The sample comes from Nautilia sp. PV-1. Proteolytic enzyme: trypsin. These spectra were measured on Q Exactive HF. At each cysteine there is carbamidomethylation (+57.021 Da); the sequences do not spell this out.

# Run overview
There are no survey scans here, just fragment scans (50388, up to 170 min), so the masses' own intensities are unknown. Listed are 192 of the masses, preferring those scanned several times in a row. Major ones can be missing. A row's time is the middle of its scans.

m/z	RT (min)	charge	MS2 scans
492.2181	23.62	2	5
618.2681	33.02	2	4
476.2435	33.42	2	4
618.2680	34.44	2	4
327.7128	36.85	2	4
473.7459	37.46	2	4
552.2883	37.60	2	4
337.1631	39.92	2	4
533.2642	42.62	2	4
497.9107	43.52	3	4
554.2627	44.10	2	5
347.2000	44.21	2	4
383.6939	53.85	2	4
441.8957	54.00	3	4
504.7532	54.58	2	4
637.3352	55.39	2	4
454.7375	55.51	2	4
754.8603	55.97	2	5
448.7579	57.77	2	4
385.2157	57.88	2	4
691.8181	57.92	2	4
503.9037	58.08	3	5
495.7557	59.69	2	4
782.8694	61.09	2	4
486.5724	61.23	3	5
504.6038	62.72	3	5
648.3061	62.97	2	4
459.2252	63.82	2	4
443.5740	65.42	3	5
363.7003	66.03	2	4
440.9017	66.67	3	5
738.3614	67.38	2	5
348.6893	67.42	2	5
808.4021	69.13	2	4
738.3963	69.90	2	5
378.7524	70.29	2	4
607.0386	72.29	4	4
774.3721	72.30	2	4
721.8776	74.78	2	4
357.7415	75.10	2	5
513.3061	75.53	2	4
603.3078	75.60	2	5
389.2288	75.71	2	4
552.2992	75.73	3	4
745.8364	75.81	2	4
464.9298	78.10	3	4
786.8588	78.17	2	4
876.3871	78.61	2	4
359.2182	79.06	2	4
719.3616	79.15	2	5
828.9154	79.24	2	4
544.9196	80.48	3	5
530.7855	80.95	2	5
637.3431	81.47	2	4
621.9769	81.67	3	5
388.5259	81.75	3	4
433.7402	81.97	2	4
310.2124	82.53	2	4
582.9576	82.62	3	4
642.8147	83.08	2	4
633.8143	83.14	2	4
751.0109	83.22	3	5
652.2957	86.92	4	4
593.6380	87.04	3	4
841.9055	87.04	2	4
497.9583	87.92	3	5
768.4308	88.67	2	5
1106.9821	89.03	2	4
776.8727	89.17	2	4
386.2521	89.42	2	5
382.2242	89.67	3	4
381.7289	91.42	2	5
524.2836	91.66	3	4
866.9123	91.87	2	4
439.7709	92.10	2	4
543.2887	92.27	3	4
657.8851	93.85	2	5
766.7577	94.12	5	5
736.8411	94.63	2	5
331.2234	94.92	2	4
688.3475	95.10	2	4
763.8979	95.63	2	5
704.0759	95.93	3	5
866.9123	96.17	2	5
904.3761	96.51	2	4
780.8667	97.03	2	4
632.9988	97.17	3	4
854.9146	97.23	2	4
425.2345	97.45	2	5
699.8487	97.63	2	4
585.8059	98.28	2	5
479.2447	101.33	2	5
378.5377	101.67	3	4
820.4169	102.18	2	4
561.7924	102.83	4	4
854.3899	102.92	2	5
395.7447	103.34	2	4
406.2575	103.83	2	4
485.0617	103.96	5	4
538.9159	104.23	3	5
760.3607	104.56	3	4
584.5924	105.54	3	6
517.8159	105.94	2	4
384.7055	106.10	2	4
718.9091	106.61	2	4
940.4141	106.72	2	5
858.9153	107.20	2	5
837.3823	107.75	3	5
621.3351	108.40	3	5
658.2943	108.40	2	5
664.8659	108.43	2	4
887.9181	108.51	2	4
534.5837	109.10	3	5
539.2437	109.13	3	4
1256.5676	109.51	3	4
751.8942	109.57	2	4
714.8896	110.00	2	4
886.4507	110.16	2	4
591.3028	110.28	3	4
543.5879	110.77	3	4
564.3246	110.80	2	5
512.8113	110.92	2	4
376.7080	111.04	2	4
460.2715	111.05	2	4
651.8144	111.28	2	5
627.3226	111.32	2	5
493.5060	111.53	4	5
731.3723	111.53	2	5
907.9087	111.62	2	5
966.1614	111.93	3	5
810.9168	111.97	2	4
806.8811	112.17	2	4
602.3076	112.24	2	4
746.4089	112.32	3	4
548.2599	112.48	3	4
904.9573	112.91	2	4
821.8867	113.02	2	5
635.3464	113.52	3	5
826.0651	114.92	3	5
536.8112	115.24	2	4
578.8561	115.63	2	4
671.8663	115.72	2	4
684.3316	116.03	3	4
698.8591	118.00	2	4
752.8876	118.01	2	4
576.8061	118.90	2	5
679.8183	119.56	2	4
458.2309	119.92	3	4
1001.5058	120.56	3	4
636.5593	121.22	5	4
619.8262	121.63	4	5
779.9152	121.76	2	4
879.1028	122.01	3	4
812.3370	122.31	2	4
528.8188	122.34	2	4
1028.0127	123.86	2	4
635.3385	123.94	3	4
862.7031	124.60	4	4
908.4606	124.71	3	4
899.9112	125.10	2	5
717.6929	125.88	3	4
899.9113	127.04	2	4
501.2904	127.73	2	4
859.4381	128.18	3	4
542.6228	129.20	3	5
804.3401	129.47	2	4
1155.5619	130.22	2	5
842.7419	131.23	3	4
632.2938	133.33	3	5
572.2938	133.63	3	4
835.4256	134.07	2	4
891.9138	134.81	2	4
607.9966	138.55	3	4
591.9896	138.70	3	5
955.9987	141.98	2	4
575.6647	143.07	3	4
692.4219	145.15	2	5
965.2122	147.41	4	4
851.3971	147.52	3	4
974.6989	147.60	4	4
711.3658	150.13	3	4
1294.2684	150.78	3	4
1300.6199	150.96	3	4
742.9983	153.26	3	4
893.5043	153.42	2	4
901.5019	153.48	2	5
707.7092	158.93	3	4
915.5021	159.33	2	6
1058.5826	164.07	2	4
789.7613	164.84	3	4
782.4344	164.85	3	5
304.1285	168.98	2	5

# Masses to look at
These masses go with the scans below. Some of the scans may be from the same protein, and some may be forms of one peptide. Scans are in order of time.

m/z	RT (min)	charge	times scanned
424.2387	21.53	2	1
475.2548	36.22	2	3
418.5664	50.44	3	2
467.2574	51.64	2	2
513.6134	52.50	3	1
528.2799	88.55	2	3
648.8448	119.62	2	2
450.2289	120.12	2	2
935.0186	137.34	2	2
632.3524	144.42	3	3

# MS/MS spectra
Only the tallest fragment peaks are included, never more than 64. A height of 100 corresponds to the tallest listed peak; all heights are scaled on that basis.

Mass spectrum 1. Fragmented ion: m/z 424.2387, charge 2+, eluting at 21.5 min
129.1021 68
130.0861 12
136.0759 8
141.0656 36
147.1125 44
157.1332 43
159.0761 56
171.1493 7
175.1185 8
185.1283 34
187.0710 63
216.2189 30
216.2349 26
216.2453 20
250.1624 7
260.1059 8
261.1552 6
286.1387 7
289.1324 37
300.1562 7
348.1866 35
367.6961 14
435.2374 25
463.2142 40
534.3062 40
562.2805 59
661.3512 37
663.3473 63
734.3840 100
Best match: IAEVCKK - fairly confident, 90%
What each peak is: 129.1021 y(1)-H2O, 130.0861 y(1)-NH3, 147.1125 y(1), 157.1332 a(2), 185.1283 b(2), 300.1562 int. AEV, 367.6961 y(6)^2+, 435.2374 y(3), 534.3062 y(4), 663.3473 y(5), 734.3840 y(6)
Likely interfering peptide: GEVVDSNK, 2+, precursor 424.21. Ions: 187.0710 b(2), 261.1552 y(2), 286.1387 b(3), 348.1866 y(3), 463.2142 y(4), 562.2805 y(5), 661.3512 y(6)

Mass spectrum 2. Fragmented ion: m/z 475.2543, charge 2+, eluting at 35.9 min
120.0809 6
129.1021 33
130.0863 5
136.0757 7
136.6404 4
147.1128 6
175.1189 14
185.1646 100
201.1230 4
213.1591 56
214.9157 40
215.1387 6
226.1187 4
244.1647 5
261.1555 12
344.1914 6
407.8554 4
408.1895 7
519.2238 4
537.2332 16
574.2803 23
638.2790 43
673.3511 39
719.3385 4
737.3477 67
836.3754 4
Best match: VLVTEM[Oxidation]NK - confident, 99%
What each peak is: 129.1021 y(1)-H2O, 130.0863 y(1)-NH3, 147.1128 y(1), 185.1646 a(2), 201.1230 int. VT, 213.1591 b(2), 261.1555 y(2), 344.1914 y(3)-CH4SO, 408.1895 y(3), 519.2238 y(4)-H2O, 537.2332 y(4), 574.2803 y(5)-CH4SO, 638.2790 y(5), 673.3511 y(6)-CH4SO, 719.3385 y(6)-H2O, 737.3477 y(6)

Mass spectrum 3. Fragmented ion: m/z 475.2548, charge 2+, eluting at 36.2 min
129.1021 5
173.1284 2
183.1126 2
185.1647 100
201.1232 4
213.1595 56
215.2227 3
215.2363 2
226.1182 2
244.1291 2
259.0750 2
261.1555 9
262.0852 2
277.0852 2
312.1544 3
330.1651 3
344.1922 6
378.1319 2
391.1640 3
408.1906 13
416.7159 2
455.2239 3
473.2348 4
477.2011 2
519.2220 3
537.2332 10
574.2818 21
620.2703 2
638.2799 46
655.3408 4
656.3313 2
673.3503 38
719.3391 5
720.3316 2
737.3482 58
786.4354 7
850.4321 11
The same precursor as scan 2 and at about the same time. Shared peaks include that scan's b(2), y(2), y(3), y(4), y(5) and y(6).
Best match: VLVTEM[Oxidation]NK - confident, 99%
What each peak is: 129.1021 y(1)-H2O, 173.1284 int. VT-CO, 183.1126 int. VT-H2O, 185.1647 a(2), 201.1232 int. VT, 213.1595 b(2), 244.1291 y(2)-NH3, 259.0750 int. EM[Oxidation]-H2O, 261.1555 y(2), 262.0852 int. M[Oxidation]N, 277.0852 int. EM[Oxidation], 312.1544 int. VTE-H2O, 330.1651 int. VTE, 344.1922 y(3)-CH4SO, 378.1319 int. TEM[Oxidation], 391.1640 y(3)-NH3, 408.1906 y(3), 416.7159 y(7)-H2O^2+, 473.2348 y(4)-CH4SO, 477.2011 int. VTEM[Oxidation], 519.2220 y(4)-H2O, 537.2332 y(4), 574.2818 y(5)-CH4SO, 620.2703 y(5)-H2O, 638.2799 y(5), 673.3503 y(6)-CH4SO, 719.3391 y(6)-H2O, 737.3482 y(6), 786.4354 y(7)-CH4SO, 850.4321 y(7)

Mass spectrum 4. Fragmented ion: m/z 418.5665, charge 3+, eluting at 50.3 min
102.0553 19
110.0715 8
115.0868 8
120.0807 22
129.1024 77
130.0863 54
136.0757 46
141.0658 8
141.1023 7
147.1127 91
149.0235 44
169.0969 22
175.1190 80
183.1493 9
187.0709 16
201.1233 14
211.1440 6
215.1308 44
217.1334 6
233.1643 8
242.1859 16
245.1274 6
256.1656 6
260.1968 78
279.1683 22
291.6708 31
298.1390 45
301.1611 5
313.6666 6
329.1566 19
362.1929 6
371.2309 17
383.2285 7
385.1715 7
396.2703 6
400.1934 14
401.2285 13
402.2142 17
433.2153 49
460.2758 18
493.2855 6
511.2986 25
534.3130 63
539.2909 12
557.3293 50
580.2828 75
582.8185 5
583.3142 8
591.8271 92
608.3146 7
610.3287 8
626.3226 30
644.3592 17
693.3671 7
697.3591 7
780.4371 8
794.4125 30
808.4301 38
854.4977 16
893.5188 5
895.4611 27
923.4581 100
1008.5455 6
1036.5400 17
Best match: AN[Deamidated]GRPISPAEIK - confident, 99%
What each peak is: 102.0553 imm(E), 129.1024 y(1)-H2O, 130.0863 y(1)-NH3, 147.1127 y(1), 187.0709 b(2), 242.1859 y(2)-H2O, 260.1968 y(2), 279.1683 y(5)^2+, 298.1390 int. PAE, 329.1566 int. N[Deamidated]GR, 371.2309 y(3)-H2O, 385.1715 int. SPAE, 400.1934 b(4), 460.2758 y(4), 534.3130 y(10)^2+, 557.3293 y(5), 582.8185 y(11)-H2O^2+, 583.3142 y(11)-NH3^2+, 591.8271 y(11)^2+, 610.3287 b(6), 644.3592 y(6), 697.3591 b(7), 794.4125 b(8), 854.4977 y(8)

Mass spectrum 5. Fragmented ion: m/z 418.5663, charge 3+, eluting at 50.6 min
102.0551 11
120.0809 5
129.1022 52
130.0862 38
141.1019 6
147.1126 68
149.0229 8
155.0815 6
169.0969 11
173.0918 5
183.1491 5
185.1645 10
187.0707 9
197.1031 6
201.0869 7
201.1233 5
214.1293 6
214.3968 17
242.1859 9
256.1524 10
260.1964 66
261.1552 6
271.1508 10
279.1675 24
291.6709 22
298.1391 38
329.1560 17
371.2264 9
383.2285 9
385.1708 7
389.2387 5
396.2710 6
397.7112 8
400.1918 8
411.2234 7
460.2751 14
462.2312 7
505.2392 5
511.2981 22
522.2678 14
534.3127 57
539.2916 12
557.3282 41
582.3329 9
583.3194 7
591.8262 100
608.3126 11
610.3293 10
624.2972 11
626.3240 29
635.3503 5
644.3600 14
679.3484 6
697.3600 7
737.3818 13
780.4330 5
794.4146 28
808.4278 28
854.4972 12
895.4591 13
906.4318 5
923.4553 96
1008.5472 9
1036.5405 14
Same precursor as scan 4 and at about the same time. Shared peaks include that scan's y(2), y(4), y(5), y(5)^2+, y(6), y(8), y(10)^2+ and y(11)^2+.
Best match: AN[Deamidated]GRPISPAEIK - confident, 99%
What each peak is: 102.0551 imm(E), 129.1022 y(1)-H2O, 130.0862 y(1)-NH3, 141.1019 int. PA-CO, 147.1126 y(1), 169.0969 int. PA, 173.0918 int. AE-CO, 187.0707 b(2), 201.0869 int. AE, 201.1233 int. IS, 214.1293 int. GR, 242.1859 y(2)-H2O, 260.1964 y(2), 279.1675 y(5)^2+, 298.1391 int. PAE, 329.1560 int. N[Deamidated]GR, 371.2264 y(3)-H2O, 385.1708 int. SPAE, 389.2387 y(3), 397.7112 b(8)^2+, 400.1918 b(4), 411.2234 int. PAEI, 460.2751 y(4), 534.3127 y(10)^2+, 557.3282 y(5), 582.3329 a(6), 591.8262 y(11)^2+, 610.3293 b(6), 644.3600 y(6), 679.3484 b(7)-H2O, 697.3600 b(7), 794.4146 b(8), 854.4972 y(8)

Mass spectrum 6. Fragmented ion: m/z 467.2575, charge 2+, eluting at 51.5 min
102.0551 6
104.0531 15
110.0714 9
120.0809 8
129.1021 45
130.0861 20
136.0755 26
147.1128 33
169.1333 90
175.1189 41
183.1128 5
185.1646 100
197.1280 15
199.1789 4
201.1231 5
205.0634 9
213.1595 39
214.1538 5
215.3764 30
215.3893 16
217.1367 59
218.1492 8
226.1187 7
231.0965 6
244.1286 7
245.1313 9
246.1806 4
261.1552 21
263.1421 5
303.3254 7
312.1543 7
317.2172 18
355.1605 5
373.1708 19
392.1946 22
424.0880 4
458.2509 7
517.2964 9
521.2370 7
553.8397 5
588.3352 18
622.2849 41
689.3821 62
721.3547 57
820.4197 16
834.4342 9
Compared with scan 2, the neutral mass is about 15.99 Da lighter. Shared peaks include scan 2's b(2), y(1) and y(2). Shifted by that mass: that scan's y(3) to 392.1946, y(4) to 521.2370, y(5) to 622.2849, y(6) to 721.3547.
Best match: VLVTEMNK - confident, 99%
What each peak is: 102.0551 imm(E), 104.0531 imm(M), 129.1021 y(1)-H2O, 130.0861 y(1)-NH3, 147.1128 y(1), 185.1646 a(2), 213.1595 b(2), 244.1286 y(2)-NH3, 261.1552 y(2), 392.1946 y(3), 458.2509 precursor-H2O^2+, 521.2370 y(4), 622.2849 y(5), 721.3547 y(6), 834.4342 y(7)

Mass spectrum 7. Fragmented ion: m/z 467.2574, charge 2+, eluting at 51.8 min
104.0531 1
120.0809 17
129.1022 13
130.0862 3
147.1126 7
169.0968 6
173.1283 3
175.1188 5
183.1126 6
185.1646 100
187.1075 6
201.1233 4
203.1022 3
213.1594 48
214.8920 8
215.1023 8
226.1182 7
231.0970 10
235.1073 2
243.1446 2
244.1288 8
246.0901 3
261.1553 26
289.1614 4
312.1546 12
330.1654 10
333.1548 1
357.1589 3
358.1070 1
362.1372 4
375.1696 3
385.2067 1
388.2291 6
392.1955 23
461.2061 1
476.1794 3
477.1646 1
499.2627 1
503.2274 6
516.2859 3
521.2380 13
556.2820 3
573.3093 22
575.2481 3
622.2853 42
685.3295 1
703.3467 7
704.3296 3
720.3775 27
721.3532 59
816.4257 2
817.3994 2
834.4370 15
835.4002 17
Same precursor as scan 6 and at about the same time. Shared peaks include scan 6's b(2), y(1), y(2), y(3), y(4), y(5), y(6) and y(7).
Best match: VLVTEMNK - confident, 99%
What each peak is: 104.0531 imm(M), 129.1022 y(1)-H2O, 130.0862 y(1)-NH3, 147.1126 y(1), 173.1283 int. VT-CO, 183.1126 int. VT-H2O, 185.1646 a(2), 201.1233 int. VT, 203.1022 int. TE-CO, 213.1594 b(2), 231.0970 int. TE, 243.1446 y(2)-H2O, 244.1288 y(2)-NH3, 246.0901 int. MN, 261.1553 y(2), 312.1546 int. VTE-H2O, 330.1654 int. VTE, 362.1372 int. TEM, 375.1696 y(3)-NH3, 392.1955 y(3), 461.2061 int. VTEM, 476.1794 int. TEMN, 503.2274 y(4)-H2O, 521.2380 y(4), 622.2853 y(5), 703.3467 y(6)-H2O, 704.3296 y(6)-NH3, 721.3532 y(6), 816.4257 y(7)-H2O, 834.4370 y(7)
Likely interfering peptide: VDFGQVNR, 2+, precursor 467.74. Ions: 175.1188 y(1), 215.1023 b(2), 289.1614 y(2), 388.2291 y(3), 516.2859 y(4), 573.3093 y(5), 720.3775 y(6), 835.4002 y(7)

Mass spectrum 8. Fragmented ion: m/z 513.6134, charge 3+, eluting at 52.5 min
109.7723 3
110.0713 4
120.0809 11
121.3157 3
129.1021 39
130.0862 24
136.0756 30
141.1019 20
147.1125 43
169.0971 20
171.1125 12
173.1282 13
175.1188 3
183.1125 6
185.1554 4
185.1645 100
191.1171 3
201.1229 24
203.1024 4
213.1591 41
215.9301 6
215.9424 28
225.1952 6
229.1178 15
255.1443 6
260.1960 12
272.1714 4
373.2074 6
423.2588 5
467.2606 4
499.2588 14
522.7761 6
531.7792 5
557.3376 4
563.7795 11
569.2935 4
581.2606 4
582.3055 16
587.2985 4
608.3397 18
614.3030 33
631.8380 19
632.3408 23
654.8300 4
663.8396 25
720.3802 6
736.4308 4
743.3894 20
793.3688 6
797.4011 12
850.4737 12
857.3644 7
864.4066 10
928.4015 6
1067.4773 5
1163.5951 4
Relative to scan 2, this peptide measures about 589.32 Da heavier. Shared peaks include scan 2's b(2) and y(1). Moved by the same mass: that scan's y(2) to 850.4737 (y(7) here).
Best match: VLVTEM[Oxidation]NKGQYIK - confident, 99%
What each peak is: 129.1021 y(1)-H2O, 130.0862 y(1)-NH3, 136.0756 imm(Y), 147.1125 y(1), 173.1282 int. VT-CO, 183.1125 int. VT-H2O, 185.1645 a(2), 201.1229 int. VT, 213.1591 b(2), 260.1960 y(2), 423.2588 y(3), 467.2606 y(8)-CH4SO^2+, 499.2588 y(8)^2+, 531.7792 y(9)-CH4SO^2+, 563.7795 y(9)^2+, 582.3055 y(10)-CH4SO^2+, 608.3397 y(5), 614.3030 y(10)^2+, 631.8380 y(11)-CH4SO^2+, 632.3408 y(11)-CH4SO^2+ iso1, 654.8300 y(11)-H2O^2+, 663.8396 y(11)^2+, 720.3802 y(12)^2+, 736.4308 y(6), 850.4737 y(7), 1163.5951 y(10)-CH4SO

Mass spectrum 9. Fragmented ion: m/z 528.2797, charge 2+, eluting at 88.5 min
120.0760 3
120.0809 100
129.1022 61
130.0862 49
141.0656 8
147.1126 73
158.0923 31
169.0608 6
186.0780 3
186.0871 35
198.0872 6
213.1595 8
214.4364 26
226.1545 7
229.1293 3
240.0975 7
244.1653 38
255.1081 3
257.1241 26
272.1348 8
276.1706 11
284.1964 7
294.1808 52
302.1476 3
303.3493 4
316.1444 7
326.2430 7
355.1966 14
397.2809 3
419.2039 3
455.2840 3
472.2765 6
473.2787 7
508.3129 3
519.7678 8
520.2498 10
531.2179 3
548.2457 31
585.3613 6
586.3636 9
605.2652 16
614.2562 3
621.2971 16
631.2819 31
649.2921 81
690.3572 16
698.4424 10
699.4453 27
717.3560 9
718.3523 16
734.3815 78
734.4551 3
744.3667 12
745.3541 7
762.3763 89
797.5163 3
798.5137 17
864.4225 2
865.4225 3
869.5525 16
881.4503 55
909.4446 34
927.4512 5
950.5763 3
Best match: RDFETLFK - confident, 99%
What each peak is: 120.0809 imm(F), 129.1022 y(1)-H2O, 130.0862 y(1)-NH3, 147.1126 y(1), 255.1081 b(2)-NH3, 272.1348 b(2), 276.1706 y(2)-H2O, 294.1808 y(2), 316.1444 b(5)-H2O^2+, 419.2039 b(3), 508.3129 y(4), 519.7678 precursor-NH3^2+, 520.2498 a(4), 531.2179 b(4)-NH3, 548.2457 b(4), 621.2971 a(5), 631.2819 b(5)-H2O, 649.2921 b(5), 734.3815 a(6), 744.3667 b(6)-H2O, 745.3541 b(6)-NH3, 762.3763 b(6), 881.4503 a(7), 909.4446 b(7)
Likely interfering peptide: NAAVLLVEPK, 2+, precursor 527.32. Ions: 186.0871 b(2), 244.1653 y(2), 257.1241 b(3), 472.2765 y(4), 585.3613 y(5), 698.4424 y(6), 797.5163 y(7)

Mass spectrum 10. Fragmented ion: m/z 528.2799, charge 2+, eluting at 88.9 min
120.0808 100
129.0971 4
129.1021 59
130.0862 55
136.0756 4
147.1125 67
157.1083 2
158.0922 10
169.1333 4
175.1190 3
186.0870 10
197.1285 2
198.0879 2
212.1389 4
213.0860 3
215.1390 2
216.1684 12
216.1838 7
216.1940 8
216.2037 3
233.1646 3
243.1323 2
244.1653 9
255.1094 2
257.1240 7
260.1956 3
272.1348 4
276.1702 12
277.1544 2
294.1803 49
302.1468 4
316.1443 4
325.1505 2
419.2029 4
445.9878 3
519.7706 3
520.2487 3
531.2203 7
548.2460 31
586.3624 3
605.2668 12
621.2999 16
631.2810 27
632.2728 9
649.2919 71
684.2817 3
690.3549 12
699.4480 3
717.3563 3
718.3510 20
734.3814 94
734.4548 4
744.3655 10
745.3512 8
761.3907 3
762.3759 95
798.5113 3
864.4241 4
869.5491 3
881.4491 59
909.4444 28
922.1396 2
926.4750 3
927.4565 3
Same precursor as scan 9 and at about the same time. Shared peaks include that scan's b(2), b(3), b(4), b(5), b(6), b(7), y(1) and y(2).
Best match: RDFETLFK - confident, 99%
What each peak is: 120.0808 imm(F), 129.1021 y(1)-H2O, 130.0862 y(1)-NH3, 147.1125 y(1), 197.1285 int. TL-H2O, 215.1390 int. TL, 255.1094 b(2)-NH3, 272.1348 b(2), 276.1702 y(2)-H2O, 277.1544 y(2)-NH3, 294.1803 y(2), 316.1443 b(5)-H2O^2+, 325.1505 b(5)^2+, 419.2029 b(3), 519.7706 precursor-NH3^2+, 520.2487 a(4), 531.2203 b(4)-NH3, 548.2460 b(4), 621.2999 a(5), 631.2810 b(5)-H2O, 649.2919 b(5), 734.3814 a(6), 744.3655 b(6)-H2O, 745.3512 b(6)-NH3, 762.3759 b(6), 881.4491 a(7), 909.4444 b(7)

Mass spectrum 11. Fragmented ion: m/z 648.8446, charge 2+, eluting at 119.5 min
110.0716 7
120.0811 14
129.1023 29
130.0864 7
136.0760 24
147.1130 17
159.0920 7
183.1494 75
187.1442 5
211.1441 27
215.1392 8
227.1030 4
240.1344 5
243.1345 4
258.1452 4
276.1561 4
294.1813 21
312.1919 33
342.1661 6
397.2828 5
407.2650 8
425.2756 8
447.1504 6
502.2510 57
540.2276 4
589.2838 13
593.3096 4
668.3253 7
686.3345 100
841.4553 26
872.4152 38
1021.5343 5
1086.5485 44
Best match: PITLWPSPEEK - confident, 99%
What each peak is: 129.1023 y(1)-H2O, 130.0864 y(1)-NH3, 147.1130 y(1), 159.0920 imm(W), 183.1494 a(2), 187.1442 int. IT-CO, 211.1441 b(2), 215.1392 int. IT, 227.1030 int. PE, 258.1452 y(2)-H2O, 276.1561 y(2), 294.1813 b(3)-H2O, 312.1919 b(3), 397.2828 a(4), 407.2650 b(4)-H2O, 425.2756 b(4), 502.2510 y(4), 540.2276 int. PSPEE, 589.2838 y(5), 668.3253 y(6)-H2O, 686.3345 y(6), 872.4152 y(7), 1021.5343 b(9), 1086.5485 y(9)

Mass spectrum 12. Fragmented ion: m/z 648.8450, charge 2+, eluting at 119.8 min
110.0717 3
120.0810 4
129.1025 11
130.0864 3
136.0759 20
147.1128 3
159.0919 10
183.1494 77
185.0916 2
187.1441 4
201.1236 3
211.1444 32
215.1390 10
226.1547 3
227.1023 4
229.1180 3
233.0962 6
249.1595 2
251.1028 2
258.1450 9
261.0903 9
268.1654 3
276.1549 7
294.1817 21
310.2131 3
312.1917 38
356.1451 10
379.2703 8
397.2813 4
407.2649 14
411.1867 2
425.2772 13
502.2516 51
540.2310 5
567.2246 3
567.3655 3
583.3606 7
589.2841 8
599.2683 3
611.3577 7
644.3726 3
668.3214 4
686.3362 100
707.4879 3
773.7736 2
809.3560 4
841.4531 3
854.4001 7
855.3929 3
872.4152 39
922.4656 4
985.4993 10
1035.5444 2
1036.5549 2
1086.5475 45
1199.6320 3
Same precursor as scan 11 and at about the same time. The peaks in common include that scan's b(4), y(1), y(2), y(4), y(5), y(6), y(7) and y(9).
Best match: PITLWPSPEEK - confident, 99%
What each peak is: 129.1025 y(1)-H2O, 130.0864 y(1)-NH3, 147.1128 y(1), 159.0919 imm(W), 183.1494 a(2), 185.0916 int. PS, 187.1441 int. IT-CO, 211.1444 b(2), 215.1390 int. IT, 227.1023 int. PE, 258.1450 y(2)-H2O, 276.1549 y(2), 294.1817 b(3)-H2O, 312.1917 b(3), 356.1451 int. PEE, 397.2813 a(4), 407.2649 b(4)-H2O, 411.1867 int. PSPE, 425.2772 b(4), 502.2516 y(4), 540.2310 int. PSPEE, 583.3606 a(5), 589.2841 y(5), 611.3577 b(5), 668.3214 y(6)-H2O, 686.3362 y(6), 854.4001 y(7)-H2O, 855.3929 y(7)-NH3, 872.4152 y(7), 985.4993 y(8), 1086.5475 y(9), 1199.6320 y(10)

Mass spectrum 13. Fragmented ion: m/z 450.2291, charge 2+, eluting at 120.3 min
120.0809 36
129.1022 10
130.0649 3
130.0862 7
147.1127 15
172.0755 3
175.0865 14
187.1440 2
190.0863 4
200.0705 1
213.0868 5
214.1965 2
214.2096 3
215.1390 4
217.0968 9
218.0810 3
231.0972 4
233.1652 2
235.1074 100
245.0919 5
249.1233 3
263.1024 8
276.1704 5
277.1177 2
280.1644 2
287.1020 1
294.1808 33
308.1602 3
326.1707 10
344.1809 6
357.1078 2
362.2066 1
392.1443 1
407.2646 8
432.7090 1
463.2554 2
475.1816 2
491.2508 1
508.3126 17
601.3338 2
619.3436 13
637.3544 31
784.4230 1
Compared with scan 9, the neutral mass is about 156.10 Da lighter. Recurring here: scan 9's y(1), y(2) and y(4). Moved by the same mass: scan 9's b(3) to 263.1024 (b(2) here), b(4) to 392.1443 (b(3) here).
Best match: DFETLFK - confident, 99%
What each peak is: 120.0809 imm(F), 129.1022 y(1)-H2O, 130.0862 y(1)-NH3, 147.1127 y(1), 187.1440 int. TL-CO, 213.0868 int. ET-H2O, 215.1390 int. TL, 231.0972 int. ET, 235.1074 a(2), 245.0919 b(2)-H2O, 249.1233 int. FE-CO, 263.1024 b(2), 276.1704 y(2)-H2O, 277.1177 int. FE, 294.1808 y(2), 326.1707 int. ETL-H2O, 344.1809 int. ETL, 362.2066 int. TLF, 392.1443 b(3), 407.2646 y(3), 475.1816 b(4)-H2O, 491.2508 int. FETL, 508.3126 y(4), 619.3436 y(5)-H2O, 637.3544 y(5), 784.4230 y(6)

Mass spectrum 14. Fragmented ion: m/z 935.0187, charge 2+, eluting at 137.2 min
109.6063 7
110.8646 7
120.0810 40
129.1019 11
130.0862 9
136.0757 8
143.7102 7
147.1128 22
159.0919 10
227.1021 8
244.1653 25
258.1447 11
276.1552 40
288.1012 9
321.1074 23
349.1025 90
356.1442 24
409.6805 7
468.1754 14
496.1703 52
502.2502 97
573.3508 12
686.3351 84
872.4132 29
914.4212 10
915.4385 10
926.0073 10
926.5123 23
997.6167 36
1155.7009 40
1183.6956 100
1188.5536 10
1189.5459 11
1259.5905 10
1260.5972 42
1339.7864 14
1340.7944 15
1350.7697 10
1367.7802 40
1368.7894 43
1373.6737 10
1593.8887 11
Compared with scan 12, this peptide measures about 572.35 Da heavier. Shared peaks include that scan's y(1), y(2), y(4), y(6) and y(7). Shifted by that mass: that scan's b(4) to 997.6167 (b(9) here), b(5) to 1183.6956 (b(10) here).
Best match: VGLFRPITLWPSPEEK - fairly confident, 90%
What each peak is: 120.0810 imm(F), 129.1019 a(2), 130.0862 y(1)-NH3, 147.1128 y(1), 159.0919 imm(W), 227.1021 int. PE, 258.1447 y(2)-H2O, 276.1552 y(2), 356.1442 int. PEE, 502.2502 y(4), 573.3508 b(5), 686.3351 y(6), 872.4132 y(7), 926.0073 precursor-H2O^2+, 997.6167 b(9), 1155.7009 a(10), 1183.6956 b(10), 1339.7864 a(12), 1340.7944 a(12) iso1, 1367.7802 b(12), 1368.7894 b(12) iso1, 1593.8887 b(14)

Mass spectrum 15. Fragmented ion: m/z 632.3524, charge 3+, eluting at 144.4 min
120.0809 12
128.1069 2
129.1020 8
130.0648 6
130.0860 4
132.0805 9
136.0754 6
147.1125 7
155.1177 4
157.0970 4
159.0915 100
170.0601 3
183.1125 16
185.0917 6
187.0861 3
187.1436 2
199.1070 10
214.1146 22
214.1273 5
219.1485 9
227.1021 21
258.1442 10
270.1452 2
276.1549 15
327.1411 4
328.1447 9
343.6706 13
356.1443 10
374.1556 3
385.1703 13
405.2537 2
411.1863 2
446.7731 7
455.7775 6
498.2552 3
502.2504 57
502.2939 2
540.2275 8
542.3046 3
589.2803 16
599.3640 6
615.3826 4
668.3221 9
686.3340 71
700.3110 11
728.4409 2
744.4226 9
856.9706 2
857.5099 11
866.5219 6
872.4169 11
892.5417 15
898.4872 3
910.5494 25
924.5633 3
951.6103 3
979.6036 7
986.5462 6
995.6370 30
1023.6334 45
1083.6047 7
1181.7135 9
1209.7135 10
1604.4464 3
Compared with scan 14, the neutral mass is about 26.01 Da heavier. Shared peaks include scan 14's y(1), y(2), y(4), y(6) and y(7). Shifted by that mass: that scan's b(5) to 599.3640, b(9) to 1023.6334, b(10) to 1209.7135.
Best match: [Delta:H(2)C(2)]-VGLFRPITLWPSPEEK - leaning, 65% / another sequence or form - doubtful, 35%
What each peak is: 120.0809 imm(F), 129.1020 y(1)-H2O, 130.0860 y(1)-NH3, 147.1125 y(1), 155.1177 a(2), 157.0970 int. PS-CO, 159.0915 imm(W), 183.1125 b(2), 185.0917 int. PS, 199.1070 int. PE-CO, 227.1021 int. PE, 258.1442 y(2)-H2O, 276.1549 y(2), 343.6706 y(6)^2+, 356.1443 int. PEE, 405.2537 b(7)^2+, 411.1863 int. PSPE, 446.7731 b(8)-H2O^2+, 455.7775 b(8)^2+, 502.2504 y(4), 540.2275 int. PSPEE, 589.2803 y(5), 599.3640 b(5), 668.3221 y(6)-H2O, 686.3340 y(6), 856.9706 y(14)^2+, 872.4169 y(7), 892.5417 b(8)-H2O, 910.5494 b(8), 995.6370 a(9), 1023.6334 b(9), 1181.7135 a(10), 1209.7135 b(10)

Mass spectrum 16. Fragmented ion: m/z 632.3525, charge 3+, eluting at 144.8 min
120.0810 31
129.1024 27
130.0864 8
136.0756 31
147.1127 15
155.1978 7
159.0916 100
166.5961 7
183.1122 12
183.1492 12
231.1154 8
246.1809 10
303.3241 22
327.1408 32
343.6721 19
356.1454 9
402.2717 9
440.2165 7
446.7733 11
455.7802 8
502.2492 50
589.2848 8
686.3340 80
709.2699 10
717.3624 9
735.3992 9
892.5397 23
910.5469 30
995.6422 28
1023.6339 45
Best match: [Delta:H(2)C(2)]-VGLFRPITLWPSPEEK - doubtful, 35% / another sequence or form - leaning, 65%
What each peak is: 120.0810 imm(F), 129.1024 y(1)-H2O, 130.0864 y(1)-NH3, 147.1127 y(1), 159.0916 imm(W), 183.1122 b(2), 343.6721 y(6)^2+, 356.1454 int. PEE, 446.7733 b(8)-H2O^2+, 455.7802 b(8)^2+, 502.2492 y(4), 589.2848 y(5), 686.3340 y(6), 892.5397 b(8)-H2O, 910.5469 b(8), 995.6422 a(9), 1023.6339 b(9)

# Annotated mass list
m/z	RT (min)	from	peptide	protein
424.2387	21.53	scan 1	IAEVCKK	OorA subunit of 2-oxoglutarate:acceptor oxidoreductase (B9L5I3)
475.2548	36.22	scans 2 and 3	VLVTEM[Oxidation]NK	OorA subunit of 2-oxoglutarate:acceptor oxidoreductase (B9L5I3)
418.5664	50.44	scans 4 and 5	AN[Deamidated]GRPISPAEIK	OorA subunit of 2-oxoglutarate:acceptor oxidoreductase (B9L5I3)
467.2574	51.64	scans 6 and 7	VLVTEMNK	OorA subunit of 2-oxoglutarate:acceptor oxidoreductase (B9L5I3)
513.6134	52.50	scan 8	VLVTEM[Oxidation]NKGQYIK	OorA subunit of 2-oxoglutarate:acceptor oxidoreductase (B9L5I3)
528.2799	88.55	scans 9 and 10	RDFETLFK	OorA subunit of 2-oxoglutarate:acceptor oxidoreductase (B9L5I3)
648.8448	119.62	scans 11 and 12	PITLWPSPEEK	OorA subunit of 2-oxoglutarate:acceptor oxidoreductase (B9L5I3)
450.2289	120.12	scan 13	DFETLFK	OorA subunit of 2-oxoglutarate:acceptor oxidoreductase (B9L5I3)
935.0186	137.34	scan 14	VGLFRPITLWPSPEEK	OorA subunit of 2-oxoglutarate:acceptor oxidoreductase (B9L5I3)
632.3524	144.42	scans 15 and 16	[Delta:H(2)C(2)]-VGLFRPITLWPSPEEK (uncertain)	OorA subunit of 2-oxoglutarate:acceptor oxidoreductase (B9L5I3), if the peptide is right

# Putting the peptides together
- Scans 1, 2, 3, 4, 5, 6, 7, 8, 9, 10, 11, 12, 13 and 14: 8 peptides of OorA subunit of 2-oxoglutarate:acceptor oxidoreductase (NAMH_1228, B9L5I3, Nautilia profundicola). These scans cover residues 304-326, 330-342 and 351-370 of its 377 residues. Scans 15 and 16 may belong here too.